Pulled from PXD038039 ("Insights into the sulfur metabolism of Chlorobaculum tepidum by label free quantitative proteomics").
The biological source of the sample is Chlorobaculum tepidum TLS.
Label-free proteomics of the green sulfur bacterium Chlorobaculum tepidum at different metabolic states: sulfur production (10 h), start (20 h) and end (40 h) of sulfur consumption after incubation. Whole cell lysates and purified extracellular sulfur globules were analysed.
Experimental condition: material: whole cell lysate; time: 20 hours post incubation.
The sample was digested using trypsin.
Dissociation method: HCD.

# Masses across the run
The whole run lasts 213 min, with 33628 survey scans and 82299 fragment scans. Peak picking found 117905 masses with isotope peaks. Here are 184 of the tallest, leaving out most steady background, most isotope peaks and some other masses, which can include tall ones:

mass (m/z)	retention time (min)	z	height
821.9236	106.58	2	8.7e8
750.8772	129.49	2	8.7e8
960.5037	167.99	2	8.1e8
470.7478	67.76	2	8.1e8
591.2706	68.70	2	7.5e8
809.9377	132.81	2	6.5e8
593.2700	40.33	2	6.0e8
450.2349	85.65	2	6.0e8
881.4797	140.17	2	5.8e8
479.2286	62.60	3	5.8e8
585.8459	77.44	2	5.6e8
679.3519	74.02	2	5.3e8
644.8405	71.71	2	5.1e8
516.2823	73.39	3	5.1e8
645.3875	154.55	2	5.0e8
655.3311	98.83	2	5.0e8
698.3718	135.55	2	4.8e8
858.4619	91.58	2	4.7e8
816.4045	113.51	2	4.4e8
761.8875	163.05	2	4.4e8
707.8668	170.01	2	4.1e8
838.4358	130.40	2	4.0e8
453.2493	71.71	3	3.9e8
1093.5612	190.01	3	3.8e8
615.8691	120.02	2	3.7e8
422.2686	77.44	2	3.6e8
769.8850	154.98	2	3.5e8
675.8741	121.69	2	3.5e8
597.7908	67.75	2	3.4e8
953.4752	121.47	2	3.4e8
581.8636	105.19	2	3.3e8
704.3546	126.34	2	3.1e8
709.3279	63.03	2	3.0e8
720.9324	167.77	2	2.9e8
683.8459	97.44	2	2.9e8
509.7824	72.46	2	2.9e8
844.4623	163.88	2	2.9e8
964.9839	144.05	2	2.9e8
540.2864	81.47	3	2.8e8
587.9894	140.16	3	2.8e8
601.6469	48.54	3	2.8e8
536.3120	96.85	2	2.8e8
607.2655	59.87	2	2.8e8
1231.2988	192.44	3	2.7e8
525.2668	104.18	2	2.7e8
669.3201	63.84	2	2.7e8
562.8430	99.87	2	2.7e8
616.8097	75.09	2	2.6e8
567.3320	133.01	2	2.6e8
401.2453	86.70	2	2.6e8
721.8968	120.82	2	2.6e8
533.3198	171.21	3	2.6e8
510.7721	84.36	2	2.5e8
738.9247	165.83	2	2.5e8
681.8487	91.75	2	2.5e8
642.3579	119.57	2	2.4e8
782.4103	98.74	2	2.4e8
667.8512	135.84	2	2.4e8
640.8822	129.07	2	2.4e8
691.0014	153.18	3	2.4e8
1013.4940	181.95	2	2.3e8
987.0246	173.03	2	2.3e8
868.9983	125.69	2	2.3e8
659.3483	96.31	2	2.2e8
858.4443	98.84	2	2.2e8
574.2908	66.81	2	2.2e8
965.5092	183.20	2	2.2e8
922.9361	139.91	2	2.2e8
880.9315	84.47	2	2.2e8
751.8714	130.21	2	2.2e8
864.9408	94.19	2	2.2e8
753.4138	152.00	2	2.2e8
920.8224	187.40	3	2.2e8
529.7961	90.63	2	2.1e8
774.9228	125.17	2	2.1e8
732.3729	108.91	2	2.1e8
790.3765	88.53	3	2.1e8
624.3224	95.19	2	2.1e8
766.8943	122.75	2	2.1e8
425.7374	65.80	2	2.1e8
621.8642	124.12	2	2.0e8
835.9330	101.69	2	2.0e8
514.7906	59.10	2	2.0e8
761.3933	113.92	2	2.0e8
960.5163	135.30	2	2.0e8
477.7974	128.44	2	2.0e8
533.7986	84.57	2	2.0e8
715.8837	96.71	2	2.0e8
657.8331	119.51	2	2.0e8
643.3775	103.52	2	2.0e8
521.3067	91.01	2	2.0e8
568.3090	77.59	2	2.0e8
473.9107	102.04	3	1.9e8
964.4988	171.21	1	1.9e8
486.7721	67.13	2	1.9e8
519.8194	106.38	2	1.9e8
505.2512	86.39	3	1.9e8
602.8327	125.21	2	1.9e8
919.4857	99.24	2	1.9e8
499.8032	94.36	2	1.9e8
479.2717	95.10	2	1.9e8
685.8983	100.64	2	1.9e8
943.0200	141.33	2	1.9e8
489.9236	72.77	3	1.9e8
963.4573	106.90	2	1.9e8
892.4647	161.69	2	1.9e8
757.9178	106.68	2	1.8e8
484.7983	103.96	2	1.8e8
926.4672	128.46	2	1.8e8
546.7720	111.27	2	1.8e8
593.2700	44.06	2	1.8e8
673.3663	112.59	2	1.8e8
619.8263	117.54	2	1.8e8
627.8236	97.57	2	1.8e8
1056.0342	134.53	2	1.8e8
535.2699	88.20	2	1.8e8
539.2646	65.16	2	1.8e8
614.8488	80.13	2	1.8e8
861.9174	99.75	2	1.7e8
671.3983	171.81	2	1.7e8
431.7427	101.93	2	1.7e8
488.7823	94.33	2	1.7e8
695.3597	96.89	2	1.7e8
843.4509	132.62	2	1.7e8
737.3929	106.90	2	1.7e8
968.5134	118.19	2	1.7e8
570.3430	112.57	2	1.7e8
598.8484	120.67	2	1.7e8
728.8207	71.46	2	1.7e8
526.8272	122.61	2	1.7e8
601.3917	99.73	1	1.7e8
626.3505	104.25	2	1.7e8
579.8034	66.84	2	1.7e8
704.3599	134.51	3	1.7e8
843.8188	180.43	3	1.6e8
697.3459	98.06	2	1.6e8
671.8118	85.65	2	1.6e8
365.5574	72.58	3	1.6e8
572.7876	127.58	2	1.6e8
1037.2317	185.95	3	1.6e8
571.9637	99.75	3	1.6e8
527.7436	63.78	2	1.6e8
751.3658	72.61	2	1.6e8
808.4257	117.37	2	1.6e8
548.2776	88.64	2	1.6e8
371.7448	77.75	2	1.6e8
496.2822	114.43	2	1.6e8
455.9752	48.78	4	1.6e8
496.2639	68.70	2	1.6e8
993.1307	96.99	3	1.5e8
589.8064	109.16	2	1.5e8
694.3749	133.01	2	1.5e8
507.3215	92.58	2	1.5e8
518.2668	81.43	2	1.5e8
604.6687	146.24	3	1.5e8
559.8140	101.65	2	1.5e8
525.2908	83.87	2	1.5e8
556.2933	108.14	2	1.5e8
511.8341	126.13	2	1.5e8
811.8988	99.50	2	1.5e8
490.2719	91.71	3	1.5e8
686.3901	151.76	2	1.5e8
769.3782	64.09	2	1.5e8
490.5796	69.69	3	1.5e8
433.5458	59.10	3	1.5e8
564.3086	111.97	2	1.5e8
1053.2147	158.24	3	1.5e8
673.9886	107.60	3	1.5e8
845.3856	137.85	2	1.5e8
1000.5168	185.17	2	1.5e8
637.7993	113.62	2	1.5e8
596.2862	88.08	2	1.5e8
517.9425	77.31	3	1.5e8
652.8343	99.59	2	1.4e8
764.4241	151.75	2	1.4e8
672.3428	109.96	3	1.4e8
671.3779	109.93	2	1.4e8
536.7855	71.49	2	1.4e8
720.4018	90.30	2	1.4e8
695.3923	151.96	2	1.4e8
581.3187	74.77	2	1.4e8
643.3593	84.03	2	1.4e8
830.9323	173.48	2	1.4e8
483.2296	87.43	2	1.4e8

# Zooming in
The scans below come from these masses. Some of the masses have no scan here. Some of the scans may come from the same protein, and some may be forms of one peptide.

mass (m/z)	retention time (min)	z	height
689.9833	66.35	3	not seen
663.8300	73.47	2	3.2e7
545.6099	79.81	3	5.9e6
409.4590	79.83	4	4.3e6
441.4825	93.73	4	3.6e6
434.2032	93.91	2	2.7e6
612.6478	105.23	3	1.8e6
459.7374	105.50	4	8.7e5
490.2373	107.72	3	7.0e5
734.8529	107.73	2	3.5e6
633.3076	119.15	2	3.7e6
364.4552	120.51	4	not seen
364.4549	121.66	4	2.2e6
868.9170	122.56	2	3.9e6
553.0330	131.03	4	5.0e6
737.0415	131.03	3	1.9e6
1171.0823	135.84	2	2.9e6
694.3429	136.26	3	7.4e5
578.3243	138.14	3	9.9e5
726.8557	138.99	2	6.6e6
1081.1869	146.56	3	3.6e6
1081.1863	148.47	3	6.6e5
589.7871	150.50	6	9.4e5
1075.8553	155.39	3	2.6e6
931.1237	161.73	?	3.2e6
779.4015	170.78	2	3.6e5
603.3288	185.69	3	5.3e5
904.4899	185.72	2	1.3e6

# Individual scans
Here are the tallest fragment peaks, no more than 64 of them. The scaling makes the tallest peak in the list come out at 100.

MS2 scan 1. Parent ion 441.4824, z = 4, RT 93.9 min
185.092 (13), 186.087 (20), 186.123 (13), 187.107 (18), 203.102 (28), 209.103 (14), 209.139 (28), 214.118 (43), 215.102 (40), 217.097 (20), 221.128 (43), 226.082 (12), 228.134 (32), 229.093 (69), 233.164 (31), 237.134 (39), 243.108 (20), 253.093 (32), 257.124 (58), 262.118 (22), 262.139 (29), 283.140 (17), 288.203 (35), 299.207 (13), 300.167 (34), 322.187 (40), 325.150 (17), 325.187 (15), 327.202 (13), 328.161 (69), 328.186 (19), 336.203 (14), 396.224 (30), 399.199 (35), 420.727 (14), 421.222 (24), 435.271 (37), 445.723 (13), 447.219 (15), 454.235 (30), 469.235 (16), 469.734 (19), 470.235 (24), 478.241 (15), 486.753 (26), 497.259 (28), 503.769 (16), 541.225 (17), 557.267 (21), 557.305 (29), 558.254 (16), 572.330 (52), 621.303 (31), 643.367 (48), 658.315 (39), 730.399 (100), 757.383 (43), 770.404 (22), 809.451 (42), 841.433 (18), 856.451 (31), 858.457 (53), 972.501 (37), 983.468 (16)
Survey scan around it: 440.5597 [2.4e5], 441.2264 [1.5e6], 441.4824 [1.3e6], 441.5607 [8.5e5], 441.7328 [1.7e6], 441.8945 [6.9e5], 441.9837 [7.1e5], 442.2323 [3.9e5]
Ions assigned: 262.14: y2+ +DK, 399.20: y3+ +H, 470.24: y4+ +A, 557.27: y5+ +S, 658.32: y6+ +T, 757.38: y7+ +V, 856.45: y8+ +V, 497.26: y9++ +H, 558.25: b5+, 770.40: b7+ +IV, 454.24: b8++ +H, 503.77: b9++ +V, 283.14: b3-H2O+, 541.23: b5-NH3+, 445.72: b8-NH3++, 336.20: int. VHV, 435.27: int. VHVV
Peptide call: KDGEQIVHVVTSAHDK (secure, 99%)

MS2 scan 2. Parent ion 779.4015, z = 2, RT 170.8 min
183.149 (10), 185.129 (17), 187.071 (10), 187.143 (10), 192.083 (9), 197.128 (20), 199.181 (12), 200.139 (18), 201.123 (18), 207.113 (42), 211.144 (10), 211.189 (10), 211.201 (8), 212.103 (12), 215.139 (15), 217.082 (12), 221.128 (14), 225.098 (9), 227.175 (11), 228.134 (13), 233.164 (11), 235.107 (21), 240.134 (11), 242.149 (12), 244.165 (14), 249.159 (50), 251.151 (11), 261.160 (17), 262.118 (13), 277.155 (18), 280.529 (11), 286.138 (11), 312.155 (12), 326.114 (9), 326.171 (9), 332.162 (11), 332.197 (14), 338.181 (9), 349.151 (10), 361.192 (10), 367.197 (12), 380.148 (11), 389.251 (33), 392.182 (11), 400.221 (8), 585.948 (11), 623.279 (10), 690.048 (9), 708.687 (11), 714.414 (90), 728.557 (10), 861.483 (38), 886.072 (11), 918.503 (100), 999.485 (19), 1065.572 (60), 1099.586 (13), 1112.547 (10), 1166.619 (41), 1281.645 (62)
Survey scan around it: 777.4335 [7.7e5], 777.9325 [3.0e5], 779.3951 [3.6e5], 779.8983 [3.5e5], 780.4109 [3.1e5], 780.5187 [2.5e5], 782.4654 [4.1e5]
Ions assigned: 389.25: y3+ +LTR, 714.41: y6+ +PLD, 861.48: y7+ +F, 918.50: y8+ +G, 1065.57: y9+ +F, 1166.62: y10+ +T, 1281.65: y11+ +D, 277.16: b2+ +LY, 392.18: b3+ +D, 249.16: a2+, 183.15: int. PL-CO, 187.14: int. LT-CO, 197.13: int. LT-H2O, 211.14: int. PL, 215.14: int. LT, 217.08: int. DT, 326.17: int. PLD, 380.15: int. YDT
Peptide call: LYDTFGFPLDLTR (secure, 99%)

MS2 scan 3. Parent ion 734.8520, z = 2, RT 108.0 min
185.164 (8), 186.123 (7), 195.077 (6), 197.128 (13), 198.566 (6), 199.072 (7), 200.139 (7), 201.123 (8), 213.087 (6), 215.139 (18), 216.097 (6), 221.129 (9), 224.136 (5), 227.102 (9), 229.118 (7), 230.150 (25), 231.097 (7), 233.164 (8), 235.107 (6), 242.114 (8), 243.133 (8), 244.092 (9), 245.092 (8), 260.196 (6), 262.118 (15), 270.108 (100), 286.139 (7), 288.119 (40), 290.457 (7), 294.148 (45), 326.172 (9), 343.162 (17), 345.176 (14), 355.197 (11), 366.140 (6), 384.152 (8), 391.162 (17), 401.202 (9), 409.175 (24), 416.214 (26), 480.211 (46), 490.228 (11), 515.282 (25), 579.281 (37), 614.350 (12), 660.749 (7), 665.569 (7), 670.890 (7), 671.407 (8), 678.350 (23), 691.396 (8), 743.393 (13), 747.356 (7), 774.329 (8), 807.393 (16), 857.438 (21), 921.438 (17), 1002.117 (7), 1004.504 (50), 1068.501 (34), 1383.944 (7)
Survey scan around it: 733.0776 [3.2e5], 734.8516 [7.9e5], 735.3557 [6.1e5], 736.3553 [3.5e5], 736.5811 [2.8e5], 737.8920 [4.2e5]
Ions assigned: 294.15: y2+ +M[Oxidation]K, 409.18: y3+ +D, 480.21: y4+ +A, 579.28: y5+ +V, 678.35: y6+ +V, 807.39: y7+ +E, 921.44: y8+ +N, 1068.50: y9+ +F, 288.12: b3+ +GTE, 401.20: b4+ +I, 230.15: y2-CH4SO+, 345.18: y3-CH4SO+, 391.16: y3-H2O+, 416.21: y4-CH4SO+, 515.28: y5-CH4SO+, 614.35: y6-CH4SO+, 743.39: y7-CH4SO+, 857.44: y8-CH4SO+, 1004.50: y9-CH4SO+, 270.11: b3-H2O+, 774.33: b7-NH3+, 201.12: int. EV-CO, 213.09: int. TE-H2O, 215.14: int. EI-CO, 216.10: int. NE-CO, 229.12: int. EV, 231.10: int. TE, 243.13: int. EI, 244.09: int. NE, 262.12: int. FN, 286.14: int. VAD, 343.16: int. NEV, 490.23: int. FNEV
Peptide call: GTEIFNEVVADM[Oxidation]K (secure, 99%)

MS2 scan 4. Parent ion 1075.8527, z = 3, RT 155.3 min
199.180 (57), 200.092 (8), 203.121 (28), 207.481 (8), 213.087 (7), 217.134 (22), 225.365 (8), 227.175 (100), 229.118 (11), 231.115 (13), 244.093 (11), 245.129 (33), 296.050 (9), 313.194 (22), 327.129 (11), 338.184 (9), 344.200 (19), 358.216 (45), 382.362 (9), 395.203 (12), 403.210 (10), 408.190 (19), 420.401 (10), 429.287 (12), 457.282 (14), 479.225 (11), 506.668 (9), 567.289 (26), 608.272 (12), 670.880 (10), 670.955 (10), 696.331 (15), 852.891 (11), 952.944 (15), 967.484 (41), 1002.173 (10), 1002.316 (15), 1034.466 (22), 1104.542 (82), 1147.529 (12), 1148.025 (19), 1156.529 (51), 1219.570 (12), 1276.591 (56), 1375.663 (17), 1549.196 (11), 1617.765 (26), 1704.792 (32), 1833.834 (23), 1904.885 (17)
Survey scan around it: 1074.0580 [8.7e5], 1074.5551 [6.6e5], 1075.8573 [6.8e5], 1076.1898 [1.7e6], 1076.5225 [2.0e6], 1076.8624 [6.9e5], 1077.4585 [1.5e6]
Ions assigned: 338.18: y2+ +YR, 395.20: y3+ +G, 567.29: y5+ +TA, 696.33: y6+ +E, 967.48: y9+ +GTL, 1104.54: y10+ +H, 1219.57: y11+ +D, 1276.59: y12+ +G, 1375.66: y13+ +V, 1617.77: y16+ +GGQ, 1704.79: y17+ +S, 852.89: y17++, 1833.83: y18+ +E, 1904.89: y19+ +A, 952.94: y19++, 1034.47: y20++ +Y, 1156.53: y22++ +PF, 227.18: b2+ +LL, 358.22: b3+ +M, 457.28: b4+ +V, 1147.53: y22-H2O++, 1148.03: y22-NH3++, 199.18: a2+, 429.29: a4+, 203.12: int. MV-CO, 217.13: int. PF-CO, 229.12: int. LD, 231.12: int. MV, 244.09: int. DQ, 245.13: int. PF, 344.20: int. LMV, 408.19: int. PFY, 479.23: int. PFYA, 608.27: int. PFYAE
Peptide call: LLMVLDQTPFYAESGGQVGDHGTLETAGYR (secure, 99%)

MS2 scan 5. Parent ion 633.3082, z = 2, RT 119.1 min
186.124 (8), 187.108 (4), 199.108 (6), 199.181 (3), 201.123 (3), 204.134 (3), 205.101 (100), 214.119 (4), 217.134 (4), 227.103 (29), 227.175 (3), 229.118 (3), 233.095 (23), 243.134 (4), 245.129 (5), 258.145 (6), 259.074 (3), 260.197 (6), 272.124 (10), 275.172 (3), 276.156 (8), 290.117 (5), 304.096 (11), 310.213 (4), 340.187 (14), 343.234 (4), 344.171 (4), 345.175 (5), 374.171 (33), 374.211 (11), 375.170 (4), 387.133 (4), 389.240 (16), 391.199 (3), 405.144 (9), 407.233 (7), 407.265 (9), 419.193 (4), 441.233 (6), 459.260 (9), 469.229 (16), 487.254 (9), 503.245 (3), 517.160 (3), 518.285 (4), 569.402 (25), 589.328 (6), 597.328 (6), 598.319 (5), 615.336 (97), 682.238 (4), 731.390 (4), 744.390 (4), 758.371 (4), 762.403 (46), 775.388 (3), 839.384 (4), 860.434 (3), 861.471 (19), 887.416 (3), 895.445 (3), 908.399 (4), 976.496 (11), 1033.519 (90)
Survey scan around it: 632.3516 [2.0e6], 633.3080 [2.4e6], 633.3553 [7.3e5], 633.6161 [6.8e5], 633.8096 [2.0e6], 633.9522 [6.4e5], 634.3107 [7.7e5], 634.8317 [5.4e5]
Ions assigned: 276.16: y2+ +EK, 389.24: y3+ +L, 518.29: y4+ +E, 615.34: y5+ +P, 762.40: y6+ +F, 861.47: y7+ +V, 976.50: y8+ +D, 1033.52: y9+ +G, 233.10: b2+ +TM, 290.12: b3+ +G, 405.14: b4+ +D, 258.15: y2-H2O+, 597.33: y5-H2O+, 744.39: y6-H2O+, 387.13: b4-H2O+, 205.10: a2+, 199.11: int. PE-CO, 217.13: int. FP-CO, 227.10: int. PE, 243.13: int. EL, 245.13: int. FP, 272.12: int. GDV, 304.10: int. MGD, 340.19: int. PEL, 374.17: int. FPE, 419.19: int. GDVF, 469.23: int. PELE, 487.25: int. FPEL
Peptide call: TMGDVFPELEK (secure, 99%)

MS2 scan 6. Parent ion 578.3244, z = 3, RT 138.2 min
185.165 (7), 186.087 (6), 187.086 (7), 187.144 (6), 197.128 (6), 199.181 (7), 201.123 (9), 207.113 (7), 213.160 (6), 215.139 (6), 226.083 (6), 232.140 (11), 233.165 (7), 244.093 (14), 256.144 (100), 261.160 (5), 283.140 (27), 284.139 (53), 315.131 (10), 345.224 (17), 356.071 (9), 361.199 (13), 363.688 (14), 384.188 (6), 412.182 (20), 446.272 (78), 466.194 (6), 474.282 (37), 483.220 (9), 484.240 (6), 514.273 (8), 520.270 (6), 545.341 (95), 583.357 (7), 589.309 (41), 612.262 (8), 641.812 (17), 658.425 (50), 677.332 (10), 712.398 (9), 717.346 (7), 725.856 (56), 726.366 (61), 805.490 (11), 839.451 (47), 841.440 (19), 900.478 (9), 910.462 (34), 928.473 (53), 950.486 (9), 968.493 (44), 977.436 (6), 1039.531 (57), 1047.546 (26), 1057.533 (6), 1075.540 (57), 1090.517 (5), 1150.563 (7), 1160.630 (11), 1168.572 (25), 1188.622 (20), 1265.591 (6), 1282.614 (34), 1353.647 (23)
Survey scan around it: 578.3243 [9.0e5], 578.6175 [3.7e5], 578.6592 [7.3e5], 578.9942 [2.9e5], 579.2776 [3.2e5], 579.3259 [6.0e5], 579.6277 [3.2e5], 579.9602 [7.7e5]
Ions assigned: 232.14: y2+ +GR, 345.22: y3+ +L, 446.27: y4+ +T, 545.34: y5+ +V, 658.43: y6+ +L, 805.49: y7+ +F, 583.36: b5+, 712.40: b6+ +E, 841.44: b7+ +E, 928.47: b8+ +S, 1075.54: b9+ +F, 1188.62: b10+ +L, 910.46: b8-H2O+, 1057.53: b9-H2O+, 199.18: a2+, 900.48: a8+, 1047.55: a9+, 1160.63: a10+
Peptide call: IIRAEEESFLVTLGR (secure, 99%)

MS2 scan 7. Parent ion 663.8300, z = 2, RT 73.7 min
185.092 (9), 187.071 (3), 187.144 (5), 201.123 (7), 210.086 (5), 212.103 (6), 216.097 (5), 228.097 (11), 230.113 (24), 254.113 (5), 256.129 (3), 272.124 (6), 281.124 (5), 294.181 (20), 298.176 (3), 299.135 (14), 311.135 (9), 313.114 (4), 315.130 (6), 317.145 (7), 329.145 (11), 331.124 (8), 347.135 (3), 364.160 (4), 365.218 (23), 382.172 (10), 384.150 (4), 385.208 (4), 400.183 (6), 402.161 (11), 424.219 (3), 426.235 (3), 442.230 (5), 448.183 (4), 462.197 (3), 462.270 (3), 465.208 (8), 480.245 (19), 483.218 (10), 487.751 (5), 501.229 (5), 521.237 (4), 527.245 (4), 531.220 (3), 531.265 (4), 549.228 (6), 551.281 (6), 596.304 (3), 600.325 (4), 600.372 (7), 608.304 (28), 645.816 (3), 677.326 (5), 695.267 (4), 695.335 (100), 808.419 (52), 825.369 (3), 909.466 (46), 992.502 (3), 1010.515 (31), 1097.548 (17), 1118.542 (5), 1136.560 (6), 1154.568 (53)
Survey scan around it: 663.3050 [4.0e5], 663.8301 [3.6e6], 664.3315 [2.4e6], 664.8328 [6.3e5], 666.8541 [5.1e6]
Ions assigned: 294.18: y2+ +FK, 365.22: y3+ +A, 480.25: y4+ +D, 551.28: y5+ +A, 608.30: y6+ +G, 695.34: y7+ +S, 808.42: y8+ +I, 909.47: y9+ +T, 1010.52: y10+ +T, 1097.55: y11+ +S, 1154.57: y12+ +G, 230.11: b3+ +TAG, 317.15: b4+ +S, 677.33: y7-H2O+, 992.50: y10-H2O+, 1136.56: y12-H2O+, 212.10: b3-H2O+, 299.14: b4-H2O+, 400.18: b5-H2O+, 501.23: b6-H2O+, 187.07: int. AD, 201.12: int. IS, 216.10: int. AGS, 315.13: int. GADA, 331.12: int. SGAD
Peptide call: TAGSTTISGADAFK (secure, 99%)

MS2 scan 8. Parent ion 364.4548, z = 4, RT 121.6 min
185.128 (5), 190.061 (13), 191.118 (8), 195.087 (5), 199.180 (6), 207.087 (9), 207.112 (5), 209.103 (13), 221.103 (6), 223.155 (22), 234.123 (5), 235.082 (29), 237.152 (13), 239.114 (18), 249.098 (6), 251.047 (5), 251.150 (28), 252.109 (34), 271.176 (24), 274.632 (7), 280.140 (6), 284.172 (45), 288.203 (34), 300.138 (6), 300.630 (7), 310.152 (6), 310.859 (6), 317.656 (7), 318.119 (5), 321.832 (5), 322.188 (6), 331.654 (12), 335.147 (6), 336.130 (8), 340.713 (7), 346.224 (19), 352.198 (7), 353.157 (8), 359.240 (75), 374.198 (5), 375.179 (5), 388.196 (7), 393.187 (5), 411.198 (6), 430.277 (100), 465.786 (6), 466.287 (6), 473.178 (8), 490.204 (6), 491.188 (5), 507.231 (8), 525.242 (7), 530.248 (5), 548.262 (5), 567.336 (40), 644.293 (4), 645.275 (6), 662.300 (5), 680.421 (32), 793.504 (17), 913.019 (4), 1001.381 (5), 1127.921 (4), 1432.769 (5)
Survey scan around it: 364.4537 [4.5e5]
Ions assigned: 288.20: y2+ +LR, 359.24: y3+ +A, 430.28: y4+ +A, 567.34: y5+ +H, 284.17: y5++, 680.42: y6+ +L, 340.71: y6++, 793.50: y7+ +L, 465.79: y8++ +H, 310.86: y8+++, 252.11: b2+ +NH, 353.16: b3+ +T, 525.24: b5+ +AT, 662.30: b6+ +H, 331.65: b6++, 388.20: b7++ +L, 271.18: y2-NH3+, 235.08: b2-NH3+, 335.15: b3-H2O+, 336.13: b3-NH3+, 507.23: b5-H2O+, 644.29: b6-H2O+, 645.28: b6-NH3+, 185.13: int. AL, 209.10: int. HA, 221.10: int. HT-H2O, 223.16: int. HL-CO, 239.11: int. HT, 251.15: int. HL, 280.14: int. HAA, 310.15: int. HTA, 322.19: int. LHA, 352.20: int. THL, 411.20: int. HTAT, 466.29: y8++ isotope
Peptide call: NHTATHLLHAALR (secure, 99%)

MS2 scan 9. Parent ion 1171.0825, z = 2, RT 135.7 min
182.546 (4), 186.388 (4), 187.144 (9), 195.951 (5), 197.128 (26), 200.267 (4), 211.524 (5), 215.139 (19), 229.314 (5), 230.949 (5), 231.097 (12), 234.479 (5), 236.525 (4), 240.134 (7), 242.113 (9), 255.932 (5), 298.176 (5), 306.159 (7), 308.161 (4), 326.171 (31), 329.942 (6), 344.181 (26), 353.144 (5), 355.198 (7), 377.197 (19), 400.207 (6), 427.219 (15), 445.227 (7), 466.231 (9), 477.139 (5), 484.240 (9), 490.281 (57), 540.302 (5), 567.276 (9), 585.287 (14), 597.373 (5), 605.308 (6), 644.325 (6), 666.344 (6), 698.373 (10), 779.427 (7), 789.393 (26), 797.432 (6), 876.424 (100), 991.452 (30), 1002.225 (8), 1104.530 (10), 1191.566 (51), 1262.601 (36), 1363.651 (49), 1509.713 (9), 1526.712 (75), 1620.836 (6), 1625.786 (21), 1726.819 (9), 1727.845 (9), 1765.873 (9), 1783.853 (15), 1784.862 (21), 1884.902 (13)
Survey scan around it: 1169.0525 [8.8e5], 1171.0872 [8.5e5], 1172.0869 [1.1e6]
Ions assigned: 306.16: y2+ +MR, 377.20: y3+ +A, 490.28: y4+ +I, 605.31: y5+ +D, 789.39: y7+ +PS, 876.42: y8+ +S, 991.45: y9+ +D, 1104.53: y10+ +L, 1191.57: y11+ +S, 1262.60: y12+ +A, 1363.65: y13+ +T, 1526.71: y14+ +Y, 1625.79: y15+ +V, 1726.82: y16+ +T, 1783.85: y17+ +G, 1884.90: y18+ +T, 215.14: b2+ +IT, 344.18: b3+ +E, 197.13: b2-H2O+, 326.17: b3-H2O+, 540.30: b5-H2O+, 698.37: b7-H2O+, 797.43: b8-H2O+, 187.14: a2+, 231.10: int. TE, 445.23: int. TELT, 484.24: int. PSDIA, 1784.86: y17+ isotope
Peptide call: ITELTGTVYTASLDSPSDIAMR (secure, 99%)

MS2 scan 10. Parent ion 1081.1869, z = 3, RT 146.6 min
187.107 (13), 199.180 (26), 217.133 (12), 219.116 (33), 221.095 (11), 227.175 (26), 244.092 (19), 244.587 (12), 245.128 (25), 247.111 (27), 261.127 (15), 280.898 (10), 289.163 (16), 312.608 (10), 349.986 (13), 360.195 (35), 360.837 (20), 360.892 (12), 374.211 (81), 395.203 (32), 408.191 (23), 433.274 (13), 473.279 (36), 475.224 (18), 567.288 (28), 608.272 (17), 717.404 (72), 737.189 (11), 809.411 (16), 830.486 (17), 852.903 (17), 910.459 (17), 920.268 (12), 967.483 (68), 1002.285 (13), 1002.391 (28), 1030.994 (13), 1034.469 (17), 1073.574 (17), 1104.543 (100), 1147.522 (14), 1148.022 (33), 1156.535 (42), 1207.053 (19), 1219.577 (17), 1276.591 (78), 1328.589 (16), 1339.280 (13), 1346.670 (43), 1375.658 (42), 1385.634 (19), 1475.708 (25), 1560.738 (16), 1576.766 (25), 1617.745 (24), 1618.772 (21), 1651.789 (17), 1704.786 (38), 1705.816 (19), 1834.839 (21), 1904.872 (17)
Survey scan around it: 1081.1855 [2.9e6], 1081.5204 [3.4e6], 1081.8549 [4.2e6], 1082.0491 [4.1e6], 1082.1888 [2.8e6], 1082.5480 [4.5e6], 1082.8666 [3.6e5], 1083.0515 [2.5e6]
Against scan 4, the neutral mass is about 16.00 Da heavier. Shared peaks include that scan's y12+, y13+, y16+, y17+, y17++, y19+, y20++ and y22++. Shifted by that mass: that scan's b3+ to 374.21, b4+ to 473.28.
Ions assigned: 395.20: y3+ +GYR, 567.29: y5+ +TA, 809.41: y7+ +LE, 910.46: y8+ +T, 967.48: y9+ +G, 1104.54: y10+ +H, 1219.58: y11+ +D, 1276.59: y12+ +G, 1375.66: y13+ +V, 1560.74: y15+ +GQ, 1617.75: y16+ +G, 1704.79: y17+ +S, 852.90: y17++, 1904.87: y19+ +AE, 1034.47: y20++ +Y, 1156.54: y22++ +PF, 1207.05: y23++ +T, 1328.59: y25++ +DQ, 227.18: b2+ +LL, 374.21: b3+ +M[Oxidation], 473.28: b4+ +V, 1147.52: y22-H2O++, 1148.02: y22-NH3++, 199.18: a2+, 217.13: int. PF-CO, 219.12: int. M[Oxidation]V-CO, 244.09: int. DQ, 245.13: int. PF, 247.11: int. M[Oxidation]V, 261.13: int. LM[Oxidation], 360.20: int. LM[Oxidation]V, 408.19: int. PFY, 475.22: int. M[Oxidation]VLD, 608.27: int. PFYAE
Peptide call: LLM[Oxidation]VLDQTPFYAESGGQVGDHGTLETAGYR (secure, 99%)
Another precursor seems to contribute: SVSVTLTESDANELPAFIGGR [z=2] - 187.11: b2+, 289.16: y3+, 717.40: y7+, 830.49: y8+, 1073.57: y10+, 1346.67: y13+, 1475.71: y14+, 1576.77: y15+

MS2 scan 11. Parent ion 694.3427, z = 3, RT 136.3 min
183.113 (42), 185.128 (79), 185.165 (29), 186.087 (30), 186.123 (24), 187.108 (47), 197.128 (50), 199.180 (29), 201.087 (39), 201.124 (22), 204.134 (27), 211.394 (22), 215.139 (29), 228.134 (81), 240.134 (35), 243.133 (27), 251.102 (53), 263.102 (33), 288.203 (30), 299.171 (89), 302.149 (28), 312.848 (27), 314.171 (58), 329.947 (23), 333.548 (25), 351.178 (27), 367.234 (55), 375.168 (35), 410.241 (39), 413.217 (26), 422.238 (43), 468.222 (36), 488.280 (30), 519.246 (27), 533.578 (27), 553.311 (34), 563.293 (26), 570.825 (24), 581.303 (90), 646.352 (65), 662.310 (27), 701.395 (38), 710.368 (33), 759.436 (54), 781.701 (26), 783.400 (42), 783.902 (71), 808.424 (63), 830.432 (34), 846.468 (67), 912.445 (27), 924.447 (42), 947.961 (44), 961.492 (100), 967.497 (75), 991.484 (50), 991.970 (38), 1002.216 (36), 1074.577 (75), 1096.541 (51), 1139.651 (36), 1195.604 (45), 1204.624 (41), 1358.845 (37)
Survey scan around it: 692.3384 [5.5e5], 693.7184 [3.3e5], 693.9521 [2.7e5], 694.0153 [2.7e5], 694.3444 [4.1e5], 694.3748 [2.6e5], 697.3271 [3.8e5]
Ions assigned: 288.20: y2+ +IR, 488.28: y4+ +AE, 701.40: y6+ +VN, 830.43: y7+ +E, 967.50: y8+ +H, 1096.54: y9+ +E, 1195.60: y10+ +V, 783.40: y13++ +LEQ, 912.45: y15++ +EE, 947.96: y16++ +A, 991.48: y17++ +S, 187.11: b2+ +VS, 240.13: b3-H2O+, 314.17: int. AEI, 783.90: y13++ isotope
Peptide call: VSAEELEQVEHEVNAEIR (secure, 99%)

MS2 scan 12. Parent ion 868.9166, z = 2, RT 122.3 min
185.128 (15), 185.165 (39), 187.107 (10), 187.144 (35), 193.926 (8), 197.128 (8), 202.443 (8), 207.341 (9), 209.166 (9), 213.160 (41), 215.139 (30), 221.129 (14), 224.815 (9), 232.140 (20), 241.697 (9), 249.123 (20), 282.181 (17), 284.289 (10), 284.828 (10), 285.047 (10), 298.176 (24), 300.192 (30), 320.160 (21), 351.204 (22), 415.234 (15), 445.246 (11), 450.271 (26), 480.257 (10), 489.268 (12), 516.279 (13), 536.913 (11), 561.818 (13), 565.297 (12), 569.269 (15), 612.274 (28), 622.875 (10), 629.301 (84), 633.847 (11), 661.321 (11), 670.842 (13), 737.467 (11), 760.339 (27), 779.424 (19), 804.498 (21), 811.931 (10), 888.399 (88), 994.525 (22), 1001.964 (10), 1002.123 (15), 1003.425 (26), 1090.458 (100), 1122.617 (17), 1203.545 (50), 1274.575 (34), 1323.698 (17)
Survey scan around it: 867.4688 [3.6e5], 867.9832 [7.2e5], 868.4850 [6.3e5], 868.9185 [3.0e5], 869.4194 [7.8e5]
Ions assigned: 232.14: y2+ +GR, 629.30: y6+, 760.34: y7+ +M, 888.40: y9+ +GA, 1003.43: y10+ +D, 1090.46: y11+ +S, 1203.55: y12+ +L, 1274.58: y13+ +A, 215.14: b2+ +TL, 612.27: y6-NH3+, 197.13: b2-H2O+, 298.18: b3-H2O+, 445.25: b4-H2O+, 516.28: b5-H2O+, 187.14: a2+, 185.13: int. AL, 221.13: int. TF-CO, 249.12: int. TF, 320.16: int. TFA
Peptide call: TLTFALSDGAMPGNEGR (secure, 99%)

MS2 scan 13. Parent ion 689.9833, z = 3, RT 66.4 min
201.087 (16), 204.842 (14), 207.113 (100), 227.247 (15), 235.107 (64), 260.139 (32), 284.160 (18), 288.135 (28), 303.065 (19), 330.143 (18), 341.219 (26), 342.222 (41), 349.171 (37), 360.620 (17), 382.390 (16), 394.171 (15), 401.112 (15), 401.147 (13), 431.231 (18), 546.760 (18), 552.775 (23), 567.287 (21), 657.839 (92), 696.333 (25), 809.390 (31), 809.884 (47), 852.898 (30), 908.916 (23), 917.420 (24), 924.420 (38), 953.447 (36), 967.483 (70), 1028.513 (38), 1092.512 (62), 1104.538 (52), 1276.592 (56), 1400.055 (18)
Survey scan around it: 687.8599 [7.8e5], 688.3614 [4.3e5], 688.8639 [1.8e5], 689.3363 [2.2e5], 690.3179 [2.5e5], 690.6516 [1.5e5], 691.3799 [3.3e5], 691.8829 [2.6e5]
Compared with scan 4, the neutral mass is about 1157.61 Da lighter. The peaks in common include that scan's y5+, y6+, y9+, y10+, y12+ and y17++.
Ions assigned: 567.29: y5+, 696.33: y6+ +E, 967.48: y9+ +GTL, 1104.54: y10+ +H, 552.78: y10++, 1276.59: y12+ +GD, 809.39: y16++, 852.90: y17++ +S, 917.42: y18++ +E, 235.11: b2+ +YA, 207.11: a2+, 201.09: int. AE, 330.14: int. SGGQ, 809.88: y16++ isotope
Peptide call: YAESGGQVGDHGTLETAGYR (probable, 90%)

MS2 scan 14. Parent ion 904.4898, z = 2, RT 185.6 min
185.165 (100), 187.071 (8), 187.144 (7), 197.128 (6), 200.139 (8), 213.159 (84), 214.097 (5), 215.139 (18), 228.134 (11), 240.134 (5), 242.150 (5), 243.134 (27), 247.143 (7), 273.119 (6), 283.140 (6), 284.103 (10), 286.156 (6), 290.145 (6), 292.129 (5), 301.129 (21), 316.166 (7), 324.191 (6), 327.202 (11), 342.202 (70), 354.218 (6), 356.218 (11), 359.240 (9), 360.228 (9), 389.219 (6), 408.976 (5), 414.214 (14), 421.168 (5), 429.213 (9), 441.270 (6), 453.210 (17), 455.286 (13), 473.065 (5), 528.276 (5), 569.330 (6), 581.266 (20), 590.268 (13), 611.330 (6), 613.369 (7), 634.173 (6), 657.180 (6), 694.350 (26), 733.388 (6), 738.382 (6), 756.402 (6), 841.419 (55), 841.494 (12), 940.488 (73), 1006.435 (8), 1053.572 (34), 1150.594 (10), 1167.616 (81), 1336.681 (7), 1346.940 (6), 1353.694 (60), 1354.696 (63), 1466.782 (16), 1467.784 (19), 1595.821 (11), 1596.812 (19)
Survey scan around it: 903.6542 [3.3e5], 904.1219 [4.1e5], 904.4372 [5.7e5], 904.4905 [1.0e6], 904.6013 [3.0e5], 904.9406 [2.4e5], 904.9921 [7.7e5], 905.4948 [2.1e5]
Ions assigned: 290.15: y2+ +DR, 453.21: y3+ +Y, 581.27: y4+ +Q, 694.35: y5+ +I, 841.42: y6+ +F, 940.49: y7+ +V, 1053.57: y8+ +L, 1167.62: y9+ +N, 1353.69: y10+ +W, 1466.78: y11+ +L, 1595.82: y12+ +E, 213.16: b2+ +VI, 342.20: b3+ +E, 455.29: b4+ +L, 273.12: y2-NH3+, 1150.59: y9-NH3+, 324.19: b3-H2O+, 738.38: b6-NH3+, 185.17: a2+, 200.14: int. NL-CO, 215.14: int. IE-CO, 228.13: int. NL, 242.15: int. IQ, 243.13: int. IE, 247.14: int. VF, 292.13: int. QY, 301.13: int. WN, 327.20: int. NLV, 356.22: int. IEL, 360.23: int. LVF, 389.22: int. FIQ, 414.21: int. LWN, 429.21: int. ELW, 1354.70: y10+ isotope, 1467.78: y11+ isotope, 1596.81: y12+ isotope
Peptide call: VIELWNLVFIQYDR (secure, 99%)

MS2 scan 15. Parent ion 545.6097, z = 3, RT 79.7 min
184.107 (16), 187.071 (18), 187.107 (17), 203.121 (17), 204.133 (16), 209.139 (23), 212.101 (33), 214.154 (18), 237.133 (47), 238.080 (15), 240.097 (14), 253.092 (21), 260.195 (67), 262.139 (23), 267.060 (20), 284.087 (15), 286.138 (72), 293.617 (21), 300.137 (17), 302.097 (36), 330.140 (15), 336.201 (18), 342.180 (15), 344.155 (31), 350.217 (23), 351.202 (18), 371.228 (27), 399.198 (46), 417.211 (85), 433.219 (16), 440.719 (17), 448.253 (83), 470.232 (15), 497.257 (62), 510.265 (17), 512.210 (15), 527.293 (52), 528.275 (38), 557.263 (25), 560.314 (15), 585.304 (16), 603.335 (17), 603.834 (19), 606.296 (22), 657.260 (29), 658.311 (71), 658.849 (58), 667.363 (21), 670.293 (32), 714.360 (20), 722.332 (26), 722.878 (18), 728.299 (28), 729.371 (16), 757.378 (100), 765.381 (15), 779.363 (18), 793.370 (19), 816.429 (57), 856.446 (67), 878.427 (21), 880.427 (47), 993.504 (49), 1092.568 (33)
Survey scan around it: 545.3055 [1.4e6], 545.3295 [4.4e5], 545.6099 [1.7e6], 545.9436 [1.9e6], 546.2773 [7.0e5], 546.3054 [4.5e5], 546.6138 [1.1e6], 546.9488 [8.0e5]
Compared with scan 1, the neutral mass is about 128.09 Da lighter. Recurring here: scan 1's y2+, y3+, y4+, y5+, y6+, y7+, y8+ and y9++.
Ions assigned: 262.14: y2+ +DK, 399.20: y3+ +H, 470.23: y4+ +A, 557.26: y5+ +S, 658.31: y6+ +T, 757.38: y7+ +V, 856.45: y8+ +V, 993.50: y9+ +H, 497.26: y9++, 1092.57: y10+ +V, 603.34: y11++ +I, 667.36: y12++ +Q, 302.10: b3+ +DGE, 779.36: b7+, 878.43: b8+ +V, 658.85: y12-NH3++, 722.88: y13-H2O++, 284.09: b3-H2O+, 336.20: int. VHV, 350.22: int. IVH, 603.83: y11++ isotope
Peptide call: DGEQIVHVVTSAHDK (secure, 99%)
Another precursor seems to contribute: THEAM[Oxidation]AALAETM[Oxidation]TPK [z=3] - 657.26: b6+, 722.33: y6+, 728.30: b7+, 793.37: y7+

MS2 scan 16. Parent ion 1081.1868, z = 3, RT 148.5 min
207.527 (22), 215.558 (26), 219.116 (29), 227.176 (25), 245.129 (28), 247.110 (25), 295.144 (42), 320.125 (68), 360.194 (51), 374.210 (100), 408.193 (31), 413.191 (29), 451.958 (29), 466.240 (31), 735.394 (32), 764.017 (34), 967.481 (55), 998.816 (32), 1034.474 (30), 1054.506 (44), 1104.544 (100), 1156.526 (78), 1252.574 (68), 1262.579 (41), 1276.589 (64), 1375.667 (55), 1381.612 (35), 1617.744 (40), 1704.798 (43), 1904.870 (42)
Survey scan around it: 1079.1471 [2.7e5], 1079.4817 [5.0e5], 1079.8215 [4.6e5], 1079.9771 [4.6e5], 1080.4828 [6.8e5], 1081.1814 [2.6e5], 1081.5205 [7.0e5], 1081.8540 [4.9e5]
Same precursor as scan 10, but 2 min later. Recurring here: scan 10's y10+, y12+, y13+, y16+, y17+, y19+, y20++ and y22++.
Ions assigned: 466.24: y4+, 967.48: y9+, 1104.54: y10+ +H, 1276.59: y12+ +GD, 1375.67: y13+ +V, 1617.74: y16+ +GGQ, 1704.80: y17+ +S, 1904.87: y19+ +AE, 1034.47: y20++ +Y, 1156.53: y22++ +PF, 227.18: b2+ +LL, 374.21: b3+ +M[Oxidation], 1262.58: y24-NH3++, 219.12: int. M[Oxidation]V-CO, 245.13: int. PF, 247.11: int. M[Oxidation]V, 360.19: int. LM[Oxidation]V, 408.19: int. PFY
Peptide call: LLM[Oxidation]VLDQTPFYAESGGQVGDHGTLETAGYR (probable, 90%)

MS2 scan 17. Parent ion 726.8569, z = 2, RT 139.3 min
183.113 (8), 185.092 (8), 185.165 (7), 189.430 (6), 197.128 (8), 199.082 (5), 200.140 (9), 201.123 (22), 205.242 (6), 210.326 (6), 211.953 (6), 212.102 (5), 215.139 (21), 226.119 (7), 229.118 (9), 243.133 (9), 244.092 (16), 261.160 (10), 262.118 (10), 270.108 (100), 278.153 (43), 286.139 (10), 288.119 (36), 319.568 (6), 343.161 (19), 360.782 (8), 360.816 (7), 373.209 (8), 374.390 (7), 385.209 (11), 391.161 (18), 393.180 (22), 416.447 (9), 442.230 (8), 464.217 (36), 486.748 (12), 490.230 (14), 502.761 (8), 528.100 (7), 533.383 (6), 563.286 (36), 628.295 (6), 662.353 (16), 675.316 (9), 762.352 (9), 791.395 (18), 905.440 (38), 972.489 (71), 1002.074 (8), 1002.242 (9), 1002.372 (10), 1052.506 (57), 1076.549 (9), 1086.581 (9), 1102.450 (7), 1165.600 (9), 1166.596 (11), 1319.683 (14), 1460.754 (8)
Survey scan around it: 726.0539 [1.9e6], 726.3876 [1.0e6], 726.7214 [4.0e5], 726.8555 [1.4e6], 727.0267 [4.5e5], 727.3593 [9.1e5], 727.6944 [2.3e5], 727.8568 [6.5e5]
Compared with scan 3, the neutral mass is about 15.99 Da lighter. Recurring here: scan 3's b3+. Moved by the same mass: scan 3's y2+ to 278.15, y3+ to 393.18, y4+ to 464.22, y5+ to 563.29, y6+ to 662.35.
Ions assigned: 278.15: y2+ +MK, 393.18: y3+ +D, 464.22: y4+ +A, 563.29: y5+ +V, 662.35: y6+ +V, 791.40: y7+ +E, 905.44: y8+ +N, 1052.51: y9+ +F, 1165.60: y10+ +I, 288.12: b3+ +GTE, 270.11: b3-H2O+, 201.12: int. EV-CO, 215.14: int. EI-CO, 229.12: int. EV, 243.13: int. EI, 244.09: int. NE, 261.16: int. IF, 262.12: int. FN, 286.14: int. VAD, 343.16: int. NEV, 385.21: int. VVAD, 391.16: int. FNE, 442.23: int. NEVV, 490.23: int. FNEV, 1166.60: y10+ isotope
Peptide call: GTEIFNEVVADMK (secure, 99%)

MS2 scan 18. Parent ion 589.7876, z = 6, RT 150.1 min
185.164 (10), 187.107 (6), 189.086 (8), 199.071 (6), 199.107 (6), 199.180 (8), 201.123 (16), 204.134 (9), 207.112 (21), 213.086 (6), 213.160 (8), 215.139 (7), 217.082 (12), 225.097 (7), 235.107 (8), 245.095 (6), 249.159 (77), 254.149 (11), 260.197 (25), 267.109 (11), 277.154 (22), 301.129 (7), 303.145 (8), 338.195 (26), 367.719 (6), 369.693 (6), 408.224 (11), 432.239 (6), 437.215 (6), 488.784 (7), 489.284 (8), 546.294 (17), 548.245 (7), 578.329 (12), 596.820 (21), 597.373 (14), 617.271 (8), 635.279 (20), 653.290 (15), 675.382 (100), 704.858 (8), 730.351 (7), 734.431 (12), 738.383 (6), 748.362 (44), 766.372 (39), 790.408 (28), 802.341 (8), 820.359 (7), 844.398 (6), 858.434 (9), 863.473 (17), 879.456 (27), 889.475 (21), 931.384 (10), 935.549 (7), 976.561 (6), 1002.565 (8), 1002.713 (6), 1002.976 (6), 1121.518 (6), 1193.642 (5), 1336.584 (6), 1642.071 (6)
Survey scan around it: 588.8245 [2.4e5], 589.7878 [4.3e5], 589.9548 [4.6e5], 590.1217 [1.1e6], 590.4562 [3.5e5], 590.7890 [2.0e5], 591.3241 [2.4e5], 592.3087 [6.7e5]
Ions assigned: 260.20: y2+ +LK, 597.37: y5+ +SHI, 734.43: y6+ +H, 367.72: y6++, 863.47: y7+ +E, 432.24: y7++, 976.56: y8+ +I, 488.78: y8++, 546.29: y9++ +D, 596.82: y10++ +T, 704.86: y12++ +SE, 277.15: b2+ +LY, 249.16: a2+, 489.28: y8++ isotope
Peptide call: LYATVYHDDEESFKLWQSETDIEHSHILK (probable, 90%)

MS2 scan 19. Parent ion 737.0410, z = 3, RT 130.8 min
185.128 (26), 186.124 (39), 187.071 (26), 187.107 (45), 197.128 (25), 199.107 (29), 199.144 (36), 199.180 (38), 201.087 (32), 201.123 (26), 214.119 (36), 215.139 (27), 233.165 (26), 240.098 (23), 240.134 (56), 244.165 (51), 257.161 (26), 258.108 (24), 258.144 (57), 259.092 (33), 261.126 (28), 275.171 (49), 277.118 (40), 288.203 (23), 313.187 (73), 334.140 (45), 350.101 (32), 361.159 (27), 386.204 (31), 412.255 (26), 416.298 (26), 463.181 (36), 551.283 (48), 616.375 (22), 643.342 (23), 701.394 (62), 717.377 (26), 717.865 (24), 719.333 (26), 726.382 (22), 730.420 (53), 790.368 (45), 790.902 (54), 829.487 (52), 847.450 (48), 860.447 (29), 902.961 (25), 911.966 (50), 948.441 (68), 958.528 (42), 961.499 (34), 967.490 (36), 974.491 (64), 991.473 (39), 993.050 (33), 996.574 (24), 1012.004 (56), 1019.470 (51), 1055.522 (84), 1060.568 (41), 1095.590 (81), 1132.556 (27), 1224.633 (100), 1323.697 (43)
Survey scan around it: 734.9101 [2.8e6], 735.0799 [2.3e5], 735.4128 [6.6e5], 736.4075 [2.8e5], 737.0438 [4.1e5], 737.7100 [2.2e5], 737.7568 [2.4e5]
Relative to scan 11, this peptide measures about 128.09 Da heavier. The peaks in common include scan 11's b2+. Shifted by that mass: scan 11's y2+ to 416.30 (y3+ here), y4+ to 616.38 (y5+ here), y6+ to 829.49 (y7+ here), y7+ to 958.53 (y8+ here), y8+ to 1095.59 (y9+ here).
Ions assigned: 416.30: y3+ +IRK, 616.38: y5+ +AE, 730.42: y6+ +N, 829.49: y7+ +V, 958.53: y8+ +E, 1095.59: y9+ +H, 1224.63: y10+ +E, 1323.70: y11+ +V, 726.38: y12++ +Q, 790.90: y13++ +E, 847.45: y14++ +L, 911.97: y15++ +E, 1012.00: y17++ +AE, 1055.52: y18++ +S, 187.11: b2+ +VS, 258.14: b3+ +A, 717.38: y12-H2O++, 717.87: y12-NH3++, 902.96: y15-H2O++, 240.13: b3-H2O+
Peptide call: VSAEELEQVEHEVNAEIRK (secure, 99%)

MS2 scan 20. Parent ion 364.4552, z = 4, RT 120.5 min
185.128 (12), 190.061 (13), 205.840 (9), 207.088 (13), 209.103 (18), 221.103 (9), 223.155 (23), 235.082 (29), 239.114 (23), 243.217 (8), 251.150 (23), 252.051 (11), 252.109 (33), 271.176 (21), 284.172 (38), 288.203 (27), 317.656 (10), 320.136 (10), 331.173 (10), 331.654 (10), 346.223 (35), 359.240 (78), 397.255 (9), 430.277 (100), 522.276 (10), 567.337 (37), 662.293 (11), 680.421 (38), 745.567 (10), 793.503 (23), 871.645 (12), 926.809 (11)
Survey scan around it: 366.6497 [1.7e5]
Same precursor as scan 8. The peaks in common include scan 8's b6++, y2+, y3+, y4+, y5+, y5++, y6+ and y7+.
Ions assigned: 288.20: y2+ +LR, 359.24: y3+ +A, 430.28: y4+ +A, 567.34: y5+ +H, 284.17: y5++, 680.42: y6+ +L, 793.50: y7+ +L, 397.26: y7++, 252.11: b2+ +NH, 331.65: b6++, 271.18: y2-NH3+, 235.08: b2-NH3+, 185.13: int. AL, 209.10: int. HA, 221.10: int. HT-H2O, 223.16: int. HL-CO, 239.11: int. HT, 251.15: int. HL
Peptide call: NHTATHLLHAALR (secure, 99%)

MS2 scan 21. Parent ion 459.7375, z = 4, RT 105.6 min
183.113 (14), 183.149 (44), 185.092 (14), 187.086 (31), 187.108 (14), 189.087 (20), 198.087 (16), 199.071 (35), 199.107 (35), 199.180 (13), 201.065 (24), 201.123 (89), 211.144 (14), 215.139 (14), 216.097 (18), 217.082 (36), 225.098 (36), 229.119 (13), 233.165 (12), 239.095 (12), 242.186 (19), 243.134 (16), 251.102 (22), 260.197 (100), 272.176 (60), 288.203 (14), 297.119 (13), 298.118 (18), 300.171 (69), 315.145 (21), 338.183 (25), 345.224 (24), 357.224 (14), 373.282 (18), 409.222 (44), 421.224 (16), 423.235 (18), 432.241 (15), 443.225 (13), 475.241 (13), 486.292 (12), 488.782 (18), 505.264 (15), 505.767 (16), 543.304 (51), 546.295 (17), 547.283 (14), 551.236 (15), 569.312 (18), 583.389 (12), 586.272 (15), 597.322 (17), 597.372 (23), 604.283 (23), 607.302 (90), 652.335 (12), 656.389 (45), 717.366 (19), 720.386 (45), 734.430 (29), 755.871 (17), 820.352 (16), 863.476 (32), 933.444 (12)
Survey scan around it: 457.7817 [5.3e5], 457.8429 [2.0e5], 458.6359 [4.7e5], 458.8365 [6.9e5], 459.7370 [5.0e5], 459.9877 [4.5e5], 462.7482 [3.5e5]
Against scan 18, this peptide measures about 1697.76 Da lighter. Recurring here: that scan's y2+, y5+, y6+, y7+, y7++, y8++ and y9++.
Ions assigned: 260.20: y2+ +LK, 373.28: y3+ +I, 597.37: y5+ +SH, 734.43: y6+ +H, 863.48: y7+ +E, 432.24: y7++, 488.78: y8++ +I, 546.30: y9++ +D, 300.17: b2+ +LW, 242.19: y2-H2O+, 423.24: y7-H2O++, 652.34: y11-H2O++, 272.18: a2+, 338.18: int. SHI, 475.24: int. HSHI
Peptide call: LWQSETDIEHSHILK (secure, 99%)

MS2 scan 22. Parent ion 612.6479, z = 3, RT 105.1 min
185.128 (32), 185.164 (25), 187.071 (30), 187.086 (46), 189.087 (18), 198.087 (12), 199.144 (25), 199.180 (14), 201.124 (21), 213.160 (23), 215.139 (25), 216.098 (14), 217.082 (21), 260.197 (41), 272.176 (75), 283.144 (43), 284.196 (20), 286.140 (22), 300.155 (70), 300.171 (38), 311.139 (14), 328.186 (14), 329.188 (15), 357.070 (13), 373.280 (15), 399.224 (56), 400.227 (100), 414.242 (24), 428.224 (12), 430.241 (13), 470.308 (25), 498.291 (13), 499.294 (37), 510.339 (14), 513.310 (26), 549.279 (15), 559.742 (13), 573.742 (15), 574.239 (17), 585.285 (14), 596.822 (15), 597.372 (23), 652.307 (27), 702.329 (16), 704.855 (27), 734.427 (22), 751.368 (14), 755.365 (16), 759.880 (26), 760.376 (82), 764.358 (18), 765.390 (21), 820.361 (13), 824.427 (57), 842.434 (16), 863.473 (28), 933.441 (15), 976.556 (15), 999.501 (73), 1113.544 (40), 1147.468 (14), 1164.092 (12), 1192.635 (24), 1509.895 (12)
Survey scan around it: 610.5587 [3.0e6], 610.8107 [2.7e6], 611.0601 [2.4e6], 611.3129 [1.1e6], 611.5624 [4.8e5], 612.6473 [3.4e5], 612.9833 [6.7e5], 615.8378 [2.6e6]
The same neutral mass as scan 21, in a different charge state. Recurring here: that scan's b2+, y2+, y3+, y5+, y6+ and y7+.
Ions assigned: 260.20: y2+ +LK, 373.28: y3+ +I, 510.34: y4+ +H, 597.37: y5+ +S, 734.43: y6+ +H, 863.47: y7+ +E, 976.56: y8+ +I, 1192.64: y10+ +TD, 596.82: y10++, 704.86: y12++ +SE, 300.17: b2+ +LW, 428.22: b3+ +Q, 759.88: y13-H2O++, 760.38: y13-NH3++, 272.18: a2+
Peptide call: LWQSETDIEHSHILK (secure, 99%)

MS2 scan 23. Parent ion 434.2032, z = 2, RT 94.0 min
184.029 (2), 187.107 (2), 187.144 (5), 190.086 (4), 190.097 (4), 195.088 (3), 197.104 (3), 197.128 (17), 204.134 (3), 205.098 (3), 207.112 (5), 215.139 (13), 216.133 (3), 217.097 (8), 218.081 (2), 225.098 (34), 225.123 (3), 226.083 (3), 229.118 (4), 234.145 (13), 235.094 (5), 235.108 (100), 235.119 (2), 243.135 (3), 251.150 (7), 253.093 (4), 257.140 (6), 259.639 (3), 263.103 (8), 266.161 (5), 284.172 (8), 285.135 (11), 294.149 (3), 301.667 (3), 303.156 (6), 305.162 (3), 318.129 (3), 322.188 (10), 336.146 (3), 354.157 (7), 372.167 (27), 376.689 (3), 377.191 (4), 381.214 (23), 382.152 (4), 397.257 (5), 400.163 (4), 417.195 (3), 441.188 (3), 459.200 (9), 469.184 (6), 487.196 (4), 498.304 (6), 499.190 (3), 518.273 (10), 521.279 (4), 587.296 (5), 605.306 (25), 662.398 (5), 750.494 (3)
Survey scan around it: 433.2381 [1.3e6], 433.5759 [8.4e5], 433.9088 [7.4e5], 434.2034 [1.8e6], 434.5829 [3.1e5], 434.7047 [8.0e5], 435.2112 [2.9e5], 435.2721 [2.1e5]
Ions assigned: 234.15: y2+ +SK, 381.21: y3+ +F, 518.27: y4+ +H, 259.64: y4++, 605.31: y5+ +S, 303.16: y5++, 376.69: y6++ +F, 263.10: b2+ +DF, 487.20: b4+ +SH, 216.13: y2-H2O+, 587.30: y5-H2O+, 294.15: y5-H2O++, 469.18: b4-H2O+, 235.09: b4-H2O++, 235.11: a2+, 459.20: a4+, 197.10: int. SH-CO, 225.10: int. SH, 257.14: int. HF-CO, 285.14: int. HF, 354.16: int. FSH-H2O, 372.17: int. FSH
Peptide call: DFSHFSK (secure, 98%)

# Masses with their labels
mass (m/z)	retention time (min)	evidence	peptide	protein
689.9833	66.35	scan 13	YAESGGQVGDHGTLETAGYR	alaS
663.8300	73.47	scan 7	TAGSTTISGADAFK	alaS
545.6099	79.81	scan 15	DGEQIVHVVTSAHDK	alaS
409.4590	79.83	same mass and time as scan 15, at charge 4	DGEQIVHVVTSAHDK	alaS
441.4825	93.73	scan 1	KDGEQIVHVVTSAHDK	alaS
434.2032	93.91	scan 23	DFSHFSK	alaS
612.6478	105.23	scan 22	LWQSETDIEHSHILK	alaS
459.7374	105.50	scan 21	LWQSETDIEHSHILK	alaS
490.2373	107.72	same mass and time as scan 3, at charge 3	GTEIFNEVVADM[Oxidation]K	alaS
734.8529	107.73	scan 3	GTEIFNEVVADM[Oxidation]K	alaS
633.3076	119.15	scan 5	TMGDVFPELEK	alaS
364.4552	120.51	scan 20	NHTATHLLHAALR	alaS
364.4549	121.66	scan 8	NHTATHLLHAALR	alaS
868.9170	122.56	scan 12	TLTFALSDGAMPGNEGR	alaS
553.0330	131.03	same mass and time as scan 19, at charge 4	VSAEELEQVEHEVNAEIRK	alaS
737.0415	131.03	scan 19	VSAEELEQVEHEVNAEIRK	alaS
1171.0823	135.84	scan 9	ITELTGTVYTASLDSPSDIAMR	alaS
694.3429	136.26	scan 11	VSAEELEQVEHEVNAEIR	alaS
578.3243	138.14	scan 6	IIRAEEESFLVTLGR	alaS
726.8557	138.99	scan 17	GTEIFNEVVADMK	alaS
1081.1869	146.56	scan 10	LLM[Oxidation]VLDQTPFYAESGGQVGDHGTLETAGYR	alaS
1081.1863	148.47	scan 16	LLM[Oxidation]VLDQTPFYAESGGQVGDHGTLETAGYR	alaS
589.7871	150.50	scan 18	LYATVYHDDEESFKLWQSETDIEHSHILK	alaS
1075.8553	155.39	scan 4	LLMVLDQTPFYAESGGQVGDHGTLETAGYR	alaS
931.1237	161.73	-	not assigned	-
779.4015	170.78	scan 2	LYDTFGFPLDLTR	alaS
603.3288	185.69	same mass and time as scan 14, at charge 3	VIELWNLVFIQYDR	alaS
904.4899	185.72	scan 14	VIELWNLVFIQYDR	alaS

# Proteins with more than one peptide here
- Scans 1, 2, 3, 4, 5, 6, 7, 8, 9, 10, 11, 12, 13, 14, 15, 16, 17, 18, 19, 20, 21, 22 and 23: 18 peptides of Alanine--tRNA ligase (alaS, Q8KG04). These scans cover residues 124-152, 195-208, 254-275, 283-299, 334-344, 352-406, 482-511, 519-534, 568-580 and 602-627 of its 885 residues.